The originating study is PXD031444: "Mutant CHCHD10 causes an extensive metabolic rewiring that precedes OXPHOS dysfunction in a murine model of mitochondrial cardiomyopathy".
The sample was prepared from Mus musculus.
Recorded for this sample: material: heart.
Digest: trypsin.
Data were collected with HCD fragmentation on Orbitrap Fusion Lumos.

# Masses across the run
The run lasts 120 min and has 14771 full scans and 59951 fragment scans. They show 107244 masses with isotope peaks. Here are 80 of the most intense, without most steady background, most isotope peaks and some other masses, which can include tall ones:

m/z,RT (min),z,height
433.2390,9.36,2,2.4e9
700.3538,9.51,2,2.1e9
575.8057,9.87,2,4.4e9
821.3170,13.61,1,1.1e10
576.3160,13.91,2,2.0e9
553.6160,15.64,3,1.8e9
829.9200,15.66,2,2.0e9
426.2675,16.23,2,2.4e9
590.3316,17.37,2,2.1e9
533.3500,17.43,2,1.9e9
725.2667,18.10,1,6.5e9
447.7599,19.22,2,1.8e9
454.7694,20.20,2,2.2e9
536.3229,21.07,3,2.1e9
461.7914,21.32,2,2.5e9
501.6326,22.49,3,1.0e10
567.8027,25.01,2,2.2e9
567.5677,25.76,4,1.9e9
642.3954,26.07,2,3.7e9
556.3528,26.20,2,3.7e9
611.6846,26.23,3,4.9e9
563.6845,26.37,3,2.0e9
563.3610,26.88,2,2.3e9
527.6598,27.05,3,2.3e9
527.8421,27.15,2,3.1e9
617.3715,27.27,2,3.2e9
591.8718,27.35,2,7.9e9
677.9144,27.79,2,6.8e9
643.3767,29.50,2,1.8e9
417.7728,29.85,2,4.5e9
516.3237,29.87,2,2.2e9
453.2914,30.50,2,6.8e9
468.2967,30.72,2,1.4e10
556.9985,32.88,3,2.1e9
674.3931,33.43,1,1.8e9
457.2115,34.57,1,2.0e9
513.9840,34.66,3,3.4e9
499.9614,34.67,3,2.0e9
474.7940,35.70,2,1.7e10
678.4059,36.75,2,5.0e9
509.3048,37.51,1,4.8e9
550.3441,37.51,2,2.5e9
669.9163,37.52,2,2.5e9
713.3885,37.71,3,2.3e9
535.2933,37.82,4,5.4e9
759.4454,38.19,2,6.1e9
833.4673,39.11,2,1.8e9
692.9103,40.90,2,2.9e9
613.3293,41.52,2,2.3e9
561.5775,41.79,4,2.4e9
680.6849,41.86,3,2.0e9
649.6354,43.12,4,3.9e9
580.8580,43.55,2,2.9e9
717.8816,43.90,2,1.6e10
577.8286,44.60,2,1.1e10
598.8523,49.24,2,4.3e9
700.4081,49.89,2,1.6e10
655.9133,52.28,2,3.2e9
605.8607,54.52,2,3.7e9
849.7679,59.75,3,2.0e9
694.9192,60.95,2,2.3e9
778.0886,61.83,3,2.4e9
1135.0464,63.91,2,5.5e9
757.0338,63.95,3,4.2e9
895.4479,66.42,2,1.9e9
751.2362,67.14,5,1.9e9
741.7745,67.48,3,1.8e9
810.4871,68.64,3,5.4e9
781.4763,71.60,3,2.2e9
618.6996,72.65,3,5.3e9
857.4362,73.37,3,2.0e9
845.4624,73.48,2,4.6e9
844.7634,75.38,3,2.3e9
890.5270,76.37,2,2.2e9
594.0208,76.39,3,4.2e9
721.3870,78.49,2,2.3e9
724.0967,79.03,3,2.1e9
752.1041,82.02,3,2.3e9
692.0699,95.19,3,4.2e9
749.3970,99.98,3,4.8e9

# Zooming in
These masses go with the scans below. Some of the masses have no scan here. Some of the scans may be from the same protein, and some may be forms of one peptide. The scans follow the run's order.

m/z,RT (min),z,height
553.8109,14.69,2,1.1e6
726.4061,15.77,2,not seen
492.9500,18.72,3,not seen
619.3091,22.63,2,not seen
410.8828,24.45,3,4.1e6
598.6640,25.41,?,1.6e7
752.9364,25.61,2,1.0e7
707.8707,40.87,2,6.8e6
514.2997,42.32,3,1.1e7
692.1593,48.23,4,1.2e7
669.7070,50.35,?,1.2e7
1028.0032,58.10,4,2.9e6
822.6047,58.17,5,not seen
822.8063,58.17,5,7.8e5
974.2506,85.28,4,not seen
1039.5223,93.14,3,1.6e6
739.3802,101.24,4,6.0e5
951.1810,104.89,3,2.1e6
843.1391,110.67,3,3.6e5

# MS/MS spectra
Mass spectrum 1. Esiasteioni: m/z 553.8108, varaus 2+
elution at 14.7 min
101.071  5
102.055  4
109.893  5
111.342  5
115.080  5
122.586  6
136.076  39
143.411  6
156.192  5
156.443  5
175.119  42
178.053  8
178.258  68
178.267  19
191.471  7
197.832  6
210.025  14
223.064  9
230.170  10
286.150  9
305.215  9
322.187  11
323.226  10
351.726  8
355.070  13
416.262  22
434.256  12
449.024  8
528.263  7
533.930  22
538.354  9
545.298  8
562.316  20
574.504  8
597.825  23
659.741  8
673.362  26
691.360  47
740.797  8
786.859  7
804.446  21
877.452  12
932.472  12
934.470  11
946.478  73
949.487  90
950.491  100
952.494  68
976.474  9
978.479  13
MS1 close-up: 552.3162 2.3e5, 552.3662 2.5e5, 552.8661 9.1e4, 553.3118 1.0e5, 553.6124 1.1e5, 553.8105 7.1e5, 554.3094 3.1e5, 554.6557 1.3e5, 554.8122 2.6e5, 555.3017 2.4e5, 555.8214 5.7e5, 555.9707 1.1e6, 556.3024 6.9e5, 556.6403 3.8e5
Peak assignments: -
ID: not identified

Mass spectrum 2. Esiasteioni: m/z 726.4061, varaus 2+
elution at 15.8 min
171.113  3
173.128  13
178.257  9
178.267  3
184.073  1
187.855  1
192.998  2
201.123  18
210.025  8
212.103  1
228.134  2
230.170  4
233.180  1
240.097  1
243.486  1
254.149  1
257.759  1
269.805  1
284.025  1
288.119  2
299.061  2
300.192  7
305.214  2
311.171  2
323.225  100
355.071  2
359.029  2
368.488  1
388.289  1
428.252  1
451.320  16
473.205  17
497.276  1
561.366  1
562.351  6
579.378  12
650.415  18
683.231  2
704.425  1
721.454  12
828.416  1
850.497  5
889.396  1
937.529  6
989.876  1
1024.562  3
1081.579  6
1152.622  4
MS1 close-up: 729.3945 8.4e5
Peak assignments:
451.32: y1
579.38: y2
650.42: y3
721.45: y4
850.50: y5
937.53: y6
1024.56: y7
1081.58: y8
1152.62: y9
201.12: b2
300.19: b3
428.25: b5
561.37: y2-H2O
562.35: y2-NH3
704.43: y4-NH3
497.28: b6-H2O
173.13: a2
171.11: internal-VA
228.13: internal-VAG
288.12: internal-SEA
305.21: intact tag
ID: TVVAGSSEAAQK[TMTpro]
Conf.: near certain

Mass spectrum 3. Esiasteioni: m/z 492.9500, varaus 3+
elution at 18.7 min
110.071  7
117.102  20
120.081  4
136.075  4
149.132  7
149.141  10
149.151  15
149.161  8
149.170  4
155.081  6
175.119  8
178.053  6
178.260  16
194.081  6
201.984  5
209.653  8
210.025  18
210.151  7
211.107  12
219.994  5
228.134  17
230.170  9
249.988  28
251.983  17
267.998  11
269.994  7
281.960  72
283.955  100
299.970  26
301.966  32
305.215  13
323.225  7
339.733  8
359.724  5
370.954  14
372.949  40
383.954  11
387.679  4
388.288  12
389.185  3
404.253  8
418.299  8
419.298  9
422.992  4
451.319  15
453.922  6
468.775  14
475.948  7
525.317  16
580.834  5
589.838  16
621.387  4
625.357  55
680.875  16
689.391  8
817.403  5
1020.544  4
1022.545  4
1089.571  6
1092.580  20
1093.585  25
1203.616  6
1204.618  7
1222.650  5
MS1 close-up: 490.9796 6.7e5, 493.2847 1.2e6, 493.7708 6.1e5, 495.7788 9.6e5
Peak assignments:
451.32: y1
339.73: y3++
404.25: y4++
468.78: y5++
525.32: y6++
589.84: y7++
625.36: y8++
689.39: y9++
228.13: b2
580.83: y7-H2O++
680.88: y9-NH3++
211.11: b2-NH3
305.22: intact tag
ID: VQAELEEARK[TMTpro]
Conf.: near certain

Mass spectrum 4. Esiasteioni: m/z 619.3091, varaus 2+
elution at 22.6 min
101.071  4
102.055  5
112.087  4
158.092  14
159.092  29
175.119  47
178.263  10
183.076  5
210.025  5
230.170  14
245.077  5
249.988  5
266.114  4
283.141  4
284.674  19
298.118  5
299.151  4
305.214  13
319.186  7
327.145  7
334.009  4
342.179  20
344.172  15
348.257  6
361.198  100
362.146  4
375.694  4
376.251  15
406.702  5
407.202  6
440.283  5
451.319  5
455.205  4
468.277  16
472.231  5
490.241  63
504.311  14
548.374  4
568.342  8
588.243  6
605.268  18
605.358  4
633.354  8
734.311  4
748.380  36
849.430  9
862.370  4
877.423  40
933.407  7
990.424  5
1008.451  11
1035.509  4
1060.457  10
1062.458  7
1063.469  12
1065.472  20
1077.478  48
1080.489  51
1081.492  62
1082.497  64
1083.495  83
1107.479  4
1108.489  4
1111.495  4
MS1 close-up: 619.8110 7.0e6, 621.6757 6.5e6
Peak assignments:
175.12: y1
361.20: y2
490.24: y3
605.27: y4
734.31: y5
862.37: y6
376.25: b1
504.31: b2
633.35: b3
748.38: b4
877.42: b5
158.09: y1-NH3
344.17: y2-NH3
472.23: y3-H2O
588.24: y4-NH3
348.26: a1
605.36: a3
849.43: a5
245.08: internal-ED
101.07: imm Q
102.06: imm E
112.09: imm R-NH3
159.09: imm W
305.21: intact tag
ID: [TMTpro]-AQEDEWR
Conf.: near certain

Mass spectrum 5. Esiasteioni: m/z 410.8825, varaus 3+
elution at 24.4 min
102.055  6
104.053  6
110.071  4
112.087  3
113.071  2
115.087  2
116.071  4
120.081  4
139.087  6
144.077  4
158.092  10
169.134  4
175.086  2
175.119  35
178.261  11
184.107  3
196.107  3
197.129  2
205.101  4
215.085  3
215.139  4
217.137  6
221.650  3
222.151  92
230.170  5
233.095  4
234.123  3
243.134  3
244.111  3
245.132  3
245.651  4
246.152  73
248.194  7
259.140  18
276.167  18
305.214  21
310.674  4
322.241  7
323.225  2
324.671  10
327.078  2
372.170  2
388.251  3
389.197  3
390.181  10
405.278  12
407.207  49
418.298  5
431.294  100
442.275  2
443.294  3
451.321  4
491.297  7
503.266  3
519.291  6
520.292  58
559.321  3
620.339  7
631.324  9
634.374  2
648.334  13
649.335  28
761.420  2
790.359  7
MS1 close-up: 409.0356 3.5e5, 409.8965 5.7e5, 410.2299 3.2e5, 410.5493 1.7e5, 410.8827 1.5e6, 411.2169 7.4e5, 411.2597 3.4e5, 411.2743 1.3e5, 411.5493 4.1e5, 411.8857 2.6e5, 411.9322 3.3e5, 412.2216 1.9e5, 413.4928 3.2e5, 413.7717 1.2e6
Peak assignments: -
ID: no reliable match

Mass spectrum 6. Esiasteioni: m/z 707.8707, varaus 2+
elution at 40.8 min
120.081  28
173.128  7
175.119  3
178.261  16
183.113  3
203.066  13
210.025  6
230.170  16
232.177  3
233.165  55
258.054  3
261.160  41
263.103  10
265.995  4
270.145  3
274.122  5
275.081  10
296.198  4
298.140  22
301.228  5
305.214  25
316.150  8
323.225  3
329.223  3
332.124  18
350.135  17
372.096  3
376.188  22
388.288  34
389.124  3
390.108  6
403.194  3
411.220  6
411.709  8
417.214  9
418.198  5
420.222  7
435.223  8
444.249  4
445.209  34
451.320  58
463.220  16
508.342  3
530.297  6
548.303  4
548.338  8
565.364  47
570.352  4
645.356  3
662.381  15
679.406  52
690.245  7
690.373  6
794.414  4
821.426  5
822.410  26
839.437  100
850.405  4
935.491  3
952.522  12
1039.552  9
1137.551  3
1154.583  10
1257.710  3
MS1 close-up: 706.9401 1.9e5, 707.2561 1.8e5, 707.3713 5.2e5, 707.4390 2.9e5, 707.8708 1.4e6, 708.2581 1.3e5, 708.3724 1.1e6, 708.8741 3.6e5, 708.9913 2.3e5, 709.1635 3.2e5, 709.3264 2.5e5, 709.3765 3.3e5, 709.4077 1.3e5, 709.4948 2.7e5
Peak assignments:
451.32: y1
565.36: y2
679.41: y3
839.44: y4
420.22: y4++
952.52: y5
1039.55: y6
1154.58: y7
261.16: b2
376.19: b3
463.22: b4
548.34: y2-NH3
662.38: y3-NH3
821.43: y4-H2O
822.41: y4-NH3
411.71: y4-NH3++
935.49: y5-NH3
1137.55: y7-NH3
445.21: b4-H2O
233.17: a2
435.22: a4
203.07: internal-DS
263.10: internal-FD
274.12: internal-IC[Carbamidomethyl]
275.08: internal-C[Carbamidomethyl]N
298.14: internal-DSI-H2O
316.15: internal-DSI
332.12: internal-FDS-H2O
350.14: internal-FDS
389.12: internal-C[Carbamidomethyl]NN
120.08: imm F
305.21: intact tag
ID: LFDSIC[Carbamidomethyl]NNK[TMTpro]
Conf.: near certain

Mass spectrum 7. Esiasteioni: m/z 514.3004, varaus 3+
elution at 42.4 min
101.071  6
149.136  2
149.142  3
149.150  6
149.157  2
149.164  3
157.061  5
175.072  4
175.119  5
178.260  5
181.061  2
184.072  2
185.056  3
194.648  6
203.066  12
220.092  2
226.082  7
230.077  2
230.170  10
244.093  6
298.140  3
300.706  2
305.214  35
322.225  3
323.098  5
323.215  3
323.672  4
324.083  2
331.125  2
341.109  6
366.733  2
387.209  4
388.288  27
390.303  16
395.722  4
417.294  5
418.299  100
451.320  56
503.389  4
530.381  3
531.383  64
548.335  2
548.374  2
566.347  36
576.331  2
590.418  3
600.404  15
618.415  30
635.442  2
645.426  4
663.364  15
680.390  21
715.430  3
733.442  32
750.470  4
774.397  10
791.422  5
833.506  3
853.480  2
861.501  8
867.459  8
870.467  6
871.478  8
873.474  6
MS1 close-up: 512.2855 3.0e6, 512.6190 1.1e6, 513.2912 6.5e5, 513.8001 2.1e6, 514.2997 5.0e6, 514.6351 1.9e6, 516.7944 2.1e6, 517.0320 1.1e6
Peak assignments:
451.32: y1
566.35: y2
680.39: y3
418.30: b1
531.38: b2
618.42: b3
733.44: b4
861.50: b5
548.34: y2-H2O
663.36: y3-NH3
791.42: y4-NH3
395.72: y4-H2O++
600.40: b3-H2O
715.43: b4-H2O
390.30: a1
503.39: a2
590.42: a3
833.51: a5
175.07: internal-SD-CO
185.06: internal-SD-H2O
203.07: internal-SD
230.08: internal-ND
244.09: internal-DQ
331.13: internal-SDQ
101.07: imm Q
305.21: intact tag
ID: [TMTpro]-LLSDQNDK[TMTpro]
Conf.: near certain

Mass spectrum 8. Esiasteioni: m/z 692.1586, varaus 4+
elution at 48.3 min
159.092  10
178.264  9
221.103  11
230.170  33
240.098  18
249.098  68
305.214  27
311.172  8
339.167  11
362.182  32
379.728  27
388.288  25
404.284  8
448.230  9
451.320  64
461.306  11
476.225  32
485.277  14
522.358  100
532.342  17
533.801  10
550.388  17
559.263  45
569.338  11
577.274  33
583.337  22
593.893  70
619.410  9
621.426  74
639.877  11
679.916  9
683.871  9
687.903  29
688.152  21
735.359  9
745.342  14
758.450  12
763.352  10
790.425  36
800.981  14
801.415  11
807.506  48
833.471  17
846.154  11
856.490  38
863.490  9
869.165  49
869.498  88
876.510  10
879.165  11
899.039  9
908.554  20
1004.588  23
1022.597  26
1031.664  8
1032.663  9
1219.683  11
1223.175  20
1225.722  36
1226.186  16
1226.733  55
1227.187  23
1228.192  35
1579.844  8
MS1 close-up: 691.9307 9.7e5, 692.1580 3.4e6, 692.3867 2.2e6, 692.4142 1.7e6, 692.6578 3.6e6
Peak assignments: -
ID: not identified

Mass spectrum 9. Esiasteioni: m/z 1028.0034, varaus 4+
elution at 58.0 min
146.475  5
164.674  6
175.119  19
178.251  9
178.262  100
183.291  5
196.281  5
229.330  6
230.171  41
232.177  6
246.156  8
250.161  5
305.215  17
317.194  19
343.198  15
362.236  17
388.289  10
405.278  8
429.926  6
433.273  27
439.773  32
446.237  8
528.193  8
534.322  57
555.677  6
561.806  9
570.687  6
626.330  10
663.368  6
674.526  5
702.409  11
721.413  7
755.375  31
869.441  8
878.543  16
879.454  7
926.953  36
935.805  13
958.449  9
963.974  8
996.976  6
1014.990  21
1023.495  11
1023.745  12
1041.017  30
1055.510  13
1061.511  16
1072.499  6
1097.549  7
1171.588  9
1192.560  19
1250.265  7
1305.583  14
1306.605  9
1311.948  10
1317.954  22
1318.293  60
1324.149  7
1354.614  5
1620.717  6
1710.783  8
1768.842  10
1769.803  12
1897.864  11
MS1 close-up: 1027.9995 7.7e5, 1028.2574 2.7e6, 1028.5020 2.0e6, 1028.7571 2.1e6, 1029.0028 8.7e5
Peak assignments:
175.12: y1
246.16: y2
317.19: y3
446.24: y4
878.54: y5
439.77: y5++
561.81: y7++
626.33: y8++
755.38: y10++
958.45: y14++
1014.99: y15++
1072.50: y16++
1192.56: y26+++
362.24: b1
433.27: b2
534.32: b3
702.41: b5
1061.51: b8
1305.58: b10
869.44: b11++
926.95: b12++
1041.02: b14++
1097.55: b15++
1897.86: y14-H2O
405.28: a2
1023.50: prec-H2O++++
1023.75: prec-NH3++++
528.19: internal-PAEDD
663.37: internal-DK[TMTpro]D
305.22: intact tag
ID: [TMTpro]-GATPAEDDEDK[TMTpro]DIDLFGSDEEEEDK[TMTpro]EAAR
Conf.: near certain

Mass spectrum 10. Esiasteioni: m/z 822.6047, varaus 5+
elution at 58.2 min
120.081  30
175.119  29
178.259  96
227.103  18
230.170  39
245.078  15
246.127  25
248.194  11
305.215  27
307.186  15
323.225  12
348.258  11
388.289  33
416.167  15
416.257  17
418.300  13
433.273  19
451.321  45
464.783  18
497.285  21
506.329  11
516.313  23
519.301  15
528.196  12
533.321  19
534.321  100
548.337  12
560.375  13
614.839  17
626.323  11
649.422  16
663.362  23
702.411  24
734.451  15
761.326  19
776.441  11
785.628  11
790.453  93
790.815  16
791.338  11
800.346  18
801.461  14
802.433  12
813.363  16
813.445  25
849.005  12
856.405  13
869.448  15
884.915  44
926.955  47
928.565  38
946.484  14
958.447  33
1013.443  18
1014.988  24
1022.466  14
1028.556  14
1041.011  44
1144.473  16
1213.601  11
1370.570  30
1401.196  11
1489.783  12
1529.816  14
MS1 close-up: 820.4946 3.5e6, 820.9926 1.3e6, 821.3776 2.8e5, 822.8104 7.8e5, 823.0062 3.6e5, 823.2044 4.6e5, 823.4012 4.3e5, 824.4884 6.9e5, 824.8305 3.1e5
The same neutral mass as scan 9, at another charge and at about the same time. Shared peaks include scan 9's b5, b11++, b12++, b14++, y1, y8++, y14++ and y15++.
Peak assignments:
175.12: y1
497.29: y6++
626.32: y8++
856.41: y12++
884.92: y13++
958.45: y14++
1014.99: y15++
433.27: b2
534.32: b3
702.41: b5
946.48: b7
869.45: b11++
926.96: b12++
1041.01: b14++
516.31: b3-H2O
813.45: b6-H2O
506.33: a3
528.20: internal-PAEDD
663.36: internal-DK[TMTpro]D
120.08: imm F
305.22: intact tag
ID: [TMTpro]-GATPAEDDEDK[TMTpro]DIDLFGSDEEEEDK[TMTpro]EAAR
Conf.: very likely

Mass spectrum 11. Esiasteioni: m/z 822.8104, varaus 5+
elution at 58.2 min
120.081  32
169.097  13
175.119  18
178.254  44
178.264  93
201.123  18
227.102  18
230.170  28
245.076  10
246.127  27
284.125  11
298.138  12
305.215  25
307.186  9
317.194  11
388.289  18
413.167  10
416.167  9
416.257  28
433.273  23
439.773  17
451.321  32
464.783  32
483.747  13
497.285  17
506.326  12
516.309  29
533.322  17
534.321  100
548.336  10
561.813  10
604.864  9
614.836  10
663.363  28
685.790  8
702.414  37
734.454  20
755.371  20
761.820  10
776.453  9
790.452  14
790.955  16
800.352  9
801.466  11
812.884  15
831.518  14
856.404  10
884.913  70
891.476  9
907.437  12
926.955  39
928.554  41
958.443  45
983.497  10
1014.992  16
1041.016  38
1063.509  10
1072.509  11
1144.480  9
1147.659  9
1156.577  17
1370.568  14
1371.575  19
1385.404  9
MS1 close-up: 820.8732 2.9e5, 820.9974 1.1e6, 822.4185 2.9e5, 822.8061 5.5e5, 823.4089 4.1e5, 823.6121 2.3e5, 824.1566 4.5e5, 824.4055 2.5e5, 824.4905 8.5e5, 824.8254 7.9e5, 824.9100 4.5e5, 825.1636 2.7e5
Peak assignments:
175.12: y1
317.19: y3
439.77: y5++
497.29: y6++
561.81: y7++
755.37: y10++
812.88: y11++
856.40: y12++
884.91: y13++
958.44: y14++
1014.99: y15++
1072.51: y16++
433.27: b2
534.32: b3
702.41: b5
926.96: b12++
983.50: b13++
1041.02: b14++
1063.51: y16-H2O++
516.31: b3-H2O
506.33: a3
169.10: internal-PA
245.08: internal-ED
298.14: internal-PAE
413.17: internal-PAED
548.34: internal-DK[TMTpro]
663.36: internal-DK[TMTpro]D
776.45: internal-DK[TMTpro]DI
120.08: imm F
305.22: intact tag
ID: [TMTpro]-GATPAEDDEDK[TMTpro]DIDLFGSDEEEEDK[TMTpro]EAAR as its M+1 isotope
Conf.: very likely

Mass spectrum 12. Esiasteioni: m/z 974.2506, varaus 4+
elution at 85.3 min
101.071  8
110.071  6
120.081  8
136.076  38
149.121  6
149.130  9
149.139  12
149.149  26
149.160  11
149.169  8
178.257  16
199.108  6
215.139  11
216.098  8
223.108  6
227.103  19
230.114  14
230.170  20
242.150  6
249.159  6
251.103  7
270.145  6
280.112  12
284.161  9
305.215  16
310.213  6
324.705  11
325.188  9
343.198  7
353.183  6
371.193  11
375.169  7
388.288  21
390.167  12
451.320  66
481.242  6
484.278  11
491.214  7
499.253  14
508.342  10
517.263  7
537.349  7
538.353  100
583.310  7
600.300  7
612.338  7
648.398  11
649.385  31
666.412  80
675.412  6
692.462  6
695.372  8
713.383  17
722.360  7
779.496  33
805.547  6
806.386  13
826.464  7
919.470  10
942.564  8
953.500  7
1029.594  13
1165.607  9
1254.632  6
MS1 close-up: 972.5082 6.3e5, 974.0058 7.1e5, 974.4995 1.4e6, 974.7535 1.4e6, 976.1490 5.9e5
Peak assignments:
451.32: y1
538.35: y2
666.41: y3
779.50: y4
942.56: y5
1029.59: y6
215.14: b2
343.20: b3
517.26: b5
648.40: y3-H2O
649.39: y3-NH3
324.71: y3-H2O++
325.19: b3-H2O
499.25: b5-H2O
612.34: b6-H2O
713.38: b7-H2O
826.46: b8-H2O
199.11: internal-PE-CO
216.10: internal-QS
223.11: internal-SY-CO
227.10: internal-PE
230.11: internal-TQ
242.15: internal-IQ
251.10: internal-SY
375.17: internal-TIC[Carbamidomethyl]
390.17: internal-PEY
491.21: internal-PEYT
675.41: internal-GANK[TMTpro]
101.07: imm Q
120.08: imm F
136.08: imm Y
305.22: intact tag
ID: ITQSSLTIC[Carbamidomethyl]FPEYTGANK[TMTpro]YDEAASYIQSK[TMTpro]
Conf.: very likely

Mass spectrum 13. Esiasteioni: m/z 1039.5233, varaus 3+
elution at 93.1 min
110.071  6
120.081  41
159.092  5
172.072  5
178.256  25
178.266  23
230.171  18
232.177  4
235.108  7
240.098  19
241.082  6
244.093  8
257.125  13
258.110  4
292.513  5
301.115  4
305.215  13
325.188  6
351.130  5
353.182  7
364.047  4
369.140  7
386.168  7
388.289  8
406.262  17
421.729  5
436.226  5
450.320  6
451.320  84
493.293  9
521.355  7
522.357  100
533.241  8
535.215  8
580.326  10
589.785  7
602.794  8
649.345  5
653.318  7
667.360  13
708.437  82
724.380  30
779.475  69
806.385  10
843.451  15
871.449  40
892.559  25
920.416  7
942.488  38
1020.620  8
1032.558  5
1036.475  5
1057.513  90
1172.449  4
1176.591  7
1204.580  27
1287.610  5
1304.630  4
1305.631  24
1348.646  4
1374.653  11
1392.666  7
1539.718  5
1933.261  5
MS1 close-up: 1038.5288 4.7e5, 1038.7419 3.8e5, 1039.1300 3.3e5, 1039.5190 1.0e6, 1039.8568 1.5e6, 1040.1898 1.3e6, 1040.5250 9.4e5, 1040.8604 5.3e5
Peak assignments:
451.32: y1
522.36: y2
708.44: y3
779.48: y4
892.56: y5
1020.62: y6
406.26: b1
493.29: b2
580.33: b3
667.36: b4
724.38: b5
871.45: b6
942.49: b7
1057.51: b8
1204.58: b9
1305.63: b10
1392.67: b11
1539.72: b12
649.35: b4-H2O
1287.61: b10-H2O
1374.65: b11-H2O
843.45: a6
1176.59: a9
172.07: internal-GN
235.11: internal-SF
240.10: internal-EQ-H2O
244.09: internal-NE
257.13: internal-QQ
258.11: internal-EQ
301.12: internal-GNE
386.17: internal-EQQ
120.08: imm F
159.09: imm W
305.22: intact tag
ID: [TMTpro]-TSSSGFADFTSFGNEEQQLAWAK[TMTpro]
Conf.: near certain

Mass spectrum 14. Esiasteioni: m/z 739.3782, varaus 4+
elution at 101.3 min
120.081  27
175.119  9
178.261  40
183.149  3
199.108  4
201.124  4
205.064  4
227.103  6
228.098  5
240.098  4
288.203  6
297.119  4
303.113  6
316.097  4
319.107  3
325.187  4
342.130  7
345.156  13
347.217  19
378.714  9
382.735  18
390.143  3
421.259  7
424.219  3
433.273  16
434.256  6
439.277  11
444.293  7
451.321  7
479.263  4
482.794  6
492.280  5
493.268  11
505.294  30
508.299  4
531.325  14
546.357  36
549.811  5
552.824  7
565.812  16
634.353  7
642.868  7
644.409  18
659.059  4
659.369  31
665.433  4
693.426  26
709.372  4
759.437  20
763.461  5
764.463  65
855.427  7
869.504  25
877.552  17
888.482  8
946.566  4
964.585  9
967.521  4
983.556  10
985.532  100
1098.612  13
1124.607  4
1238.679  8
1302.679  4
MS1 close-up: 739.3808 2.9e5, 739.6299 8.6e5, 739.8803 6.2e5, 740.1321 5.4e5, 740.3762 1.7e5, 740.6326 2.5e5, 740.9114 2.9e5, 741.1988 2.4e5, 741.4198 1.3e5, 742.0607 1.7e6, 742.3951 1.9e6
Peak assignments:
175.12: y1
288.20: y2
444.29: y4
531.33: y5
644.41: y6
759.44: y7
888.48: y8
985.53: y9
493.27: y9++
1098.61: y10
549.81: y10++
1302.68: y12
433.27: b1
546.36: b2
693.43: b3
764.46: b4
877.55: b5
964.59: b6
1124.61: b7
967.52: y9-H2O
1238.68: y12-CH4SO
946.57: b6-H2O
665.43: a3
199.11: internal-PE-CO
201.12: internal-LS
205.06: internal-GM[Oxidation]
227.10: internal-PE
303.11: internal-C[Carbamidomethyl]AA
319.11: internal-SC[Carbamidomethyl]A
342.13: internal-PED
390.14: internal-SC[Carbamidomethyl]AA
120.08: imm F
ID: [TMTpro]-QLFALSC[Carbamidomethyl]AAEEQGM[Oxidation]LPEDLSGVIR
Conf.: near certain

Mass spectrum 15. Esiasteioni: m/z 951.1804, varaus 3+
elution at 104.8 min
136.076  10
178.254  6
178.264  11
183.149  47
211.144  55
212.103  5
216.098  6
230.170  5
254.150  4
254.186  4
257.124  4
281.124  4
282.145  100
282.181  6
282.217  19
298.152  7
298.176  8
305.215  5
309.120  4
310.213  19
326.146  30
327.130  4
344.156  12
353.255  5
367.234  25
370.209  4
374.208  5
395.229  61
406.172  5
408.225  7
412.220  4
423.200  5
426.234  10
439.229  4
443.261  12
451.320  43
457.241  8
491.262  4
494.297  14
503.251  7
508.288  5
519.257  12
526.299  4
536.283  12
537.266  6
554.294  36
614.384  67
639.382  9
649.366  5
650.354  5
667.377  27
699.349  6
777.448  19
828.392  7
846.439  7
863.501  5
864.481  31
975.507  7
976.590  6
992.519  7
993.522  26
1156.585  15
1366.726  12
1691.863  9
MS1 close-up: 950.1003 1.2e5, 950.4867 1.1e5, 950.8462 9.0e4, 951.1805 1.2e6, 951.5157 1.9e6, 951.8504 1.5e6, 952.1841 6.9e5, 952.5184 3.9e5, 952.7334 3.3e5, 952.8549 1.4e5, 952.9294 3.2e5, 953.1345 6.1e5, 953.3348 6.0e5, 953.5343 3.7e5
Peak assignments:
451.32: y1
614.38: y2
777.45: y3
864.48: y4
993.52: y5
1156.59: y6
1366.73: y8
1691.86: y12
846.44: y12++
282.15: b3
395.23: b4
494.30: b5
975.51: y5-H2O
254.15: a3
367.23: a4
183.15: internal-PL-CO
211.14: internal-PL
212.10: internal-NP
216.10: internal-SQ
257.12: internal-QQ
282.18: internal-APL
298.18: internal-PLS
310.21: internal-PLV
326.15: internal-PGGN
344.16: internal-SQQ
370.21: internal-QQI
374.21: internal-PLY
423.20: internal-PGGNP
426.23: internal-PLSQ
457.24: internal-LSQQ
503.25: internal-PLYE
536.28: internal-PGGNPL
554.29: internal-PLSQQ
667.38: internal-PLSQQI
136.08: imm Y
305.22: intact tag
ID: [Acetyl]-AAPLVPLSQQIPGGNPLYESYYK[TMTpro]
Conf.: near certain

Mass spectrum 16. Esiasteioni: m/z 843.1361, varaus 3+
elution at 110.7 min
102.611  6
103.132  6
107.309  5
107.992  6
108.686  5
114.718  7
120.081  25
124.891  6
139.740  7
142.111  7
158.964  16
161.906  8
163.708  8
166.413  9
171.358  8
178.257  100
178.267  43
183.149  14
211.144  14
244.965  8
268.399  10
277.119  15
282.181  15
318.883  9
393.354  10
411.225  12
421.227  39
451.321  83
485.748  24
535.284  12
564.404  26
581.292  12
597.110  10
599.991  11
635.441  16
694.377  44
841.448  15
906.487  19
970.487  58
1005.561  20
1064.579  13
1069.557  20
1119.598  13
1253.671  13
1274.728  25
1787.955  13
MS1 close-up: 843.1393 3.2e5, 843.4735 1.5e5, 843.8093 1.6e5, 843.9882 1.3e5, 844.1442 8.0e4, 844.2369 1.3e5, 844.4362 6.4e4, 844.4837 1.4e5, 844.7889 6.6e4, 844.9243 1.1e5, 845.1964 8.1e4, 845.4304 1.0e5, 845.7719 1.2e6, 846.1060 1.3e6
Peak assignments:
451.32: y1
564.40: y2
635.44: y3
1274.73: y9
581.29: b2
694.38: b3
841.45: b4
970.49: b5
1069.56: b6
1253.67: b8
906.49: b5-CH4SO
1005.56: b6-CH4SO
183.15: internal-PL-CO
211.14: internal-PL
277.12: internal-FE
282.18: internal-LAP
411.23: internal-PLAE
120.08: imm F
ID: [TMTpro]-EM[Oxidation]IFEVLAPLAENDAIK[TMTpro]
Conf.: near certain

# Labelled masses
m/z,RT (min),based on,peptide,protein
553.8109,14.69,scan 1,unlabelled,-
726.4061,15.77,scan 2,TVVAGSSEAAQK[TMTpro],Ddah2
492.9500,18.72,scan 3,VQAELEEARK[TMTpro],Lmnb2
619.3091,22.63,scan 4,[TMTpro]-AQEDEWR,Cox11
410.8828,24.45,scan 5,unlabelled,-
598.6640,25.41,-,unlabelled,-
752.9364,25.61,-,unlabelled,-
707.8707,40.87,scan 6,LFDSIC[Carbamidomethyl]NNK[TMTpro],Gnai2 (or a close relative)
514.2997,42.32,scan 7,[TMTpro]-LLSDQNDK[TMTpro],Lmnb2
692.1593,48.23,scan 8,unlabelled,-
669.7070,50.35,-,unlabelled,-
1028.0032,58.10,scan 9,[TMTpro]-GATPAEDDEDK[TMTpro]DIDLFGSDEEEEDK[TMTpro]EAAR,Eef1d
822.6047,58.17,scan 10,[TMTpro]-GATPAEDDEDK[TMTpro]DIDLFGSDEEEEDK[TMTpro]EAAR,Eef1d
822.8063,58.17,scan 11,[TMTpro]-GATPAEDDEDK[TMTpro]DIDLFGSDEEEEDK[TMTpro]EAAR as its M+1 isotope,Eef1d
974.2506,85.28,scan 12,ITQSSLTIC[Carbamidomethyl]FPEYTGANK[TMTpro]YDEAASYIQSK[TMTpro],Gnai2
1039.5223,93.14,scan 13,[TMTpro]-TSSSGFADFTSFGNEEQQLAWAK[TMTpro],Eps15l1
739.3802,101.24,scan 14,[TMTpro]-QLFALSC[Carbamidomethyl]AAEEQGM[Oxidation]LPEDLSGVIR,Gnai2
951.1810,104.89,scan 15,[Acetyl]-AAPLVPLSQQIPGGNPLYESYYK[TMTpro],Eps15l1
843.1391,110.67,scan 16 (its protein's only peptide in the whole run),[TMTpro]-EM[Oxidation]IFEVLAPLAENDAIK[TMTpro],Rap1gds1 (rests on one peptide)

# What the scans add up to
- Scans 3 and 7: 2 peptides of Lamin-B2 (Lmnb2, P21619). These scans cover residues 102-111 and 269-276 of its 596 residues.
- Scans 6, 12 and 14: 3 peptides of Guanine nucleotide-binding protein G(i) subunit alpha-2 (Gnai2, P08752). These scans cover residues 106-129, 250-258 and 279-307 of its 355 residues. 1 of the peptides could also come from a close relative.
- Scans 13 and 15: 2 peptides of Epidermal growth factor receptor substrate 15-like 1 (Eps15l1, Q60902). These scans cover residues 2-24 and 850-872 of its 907 residues.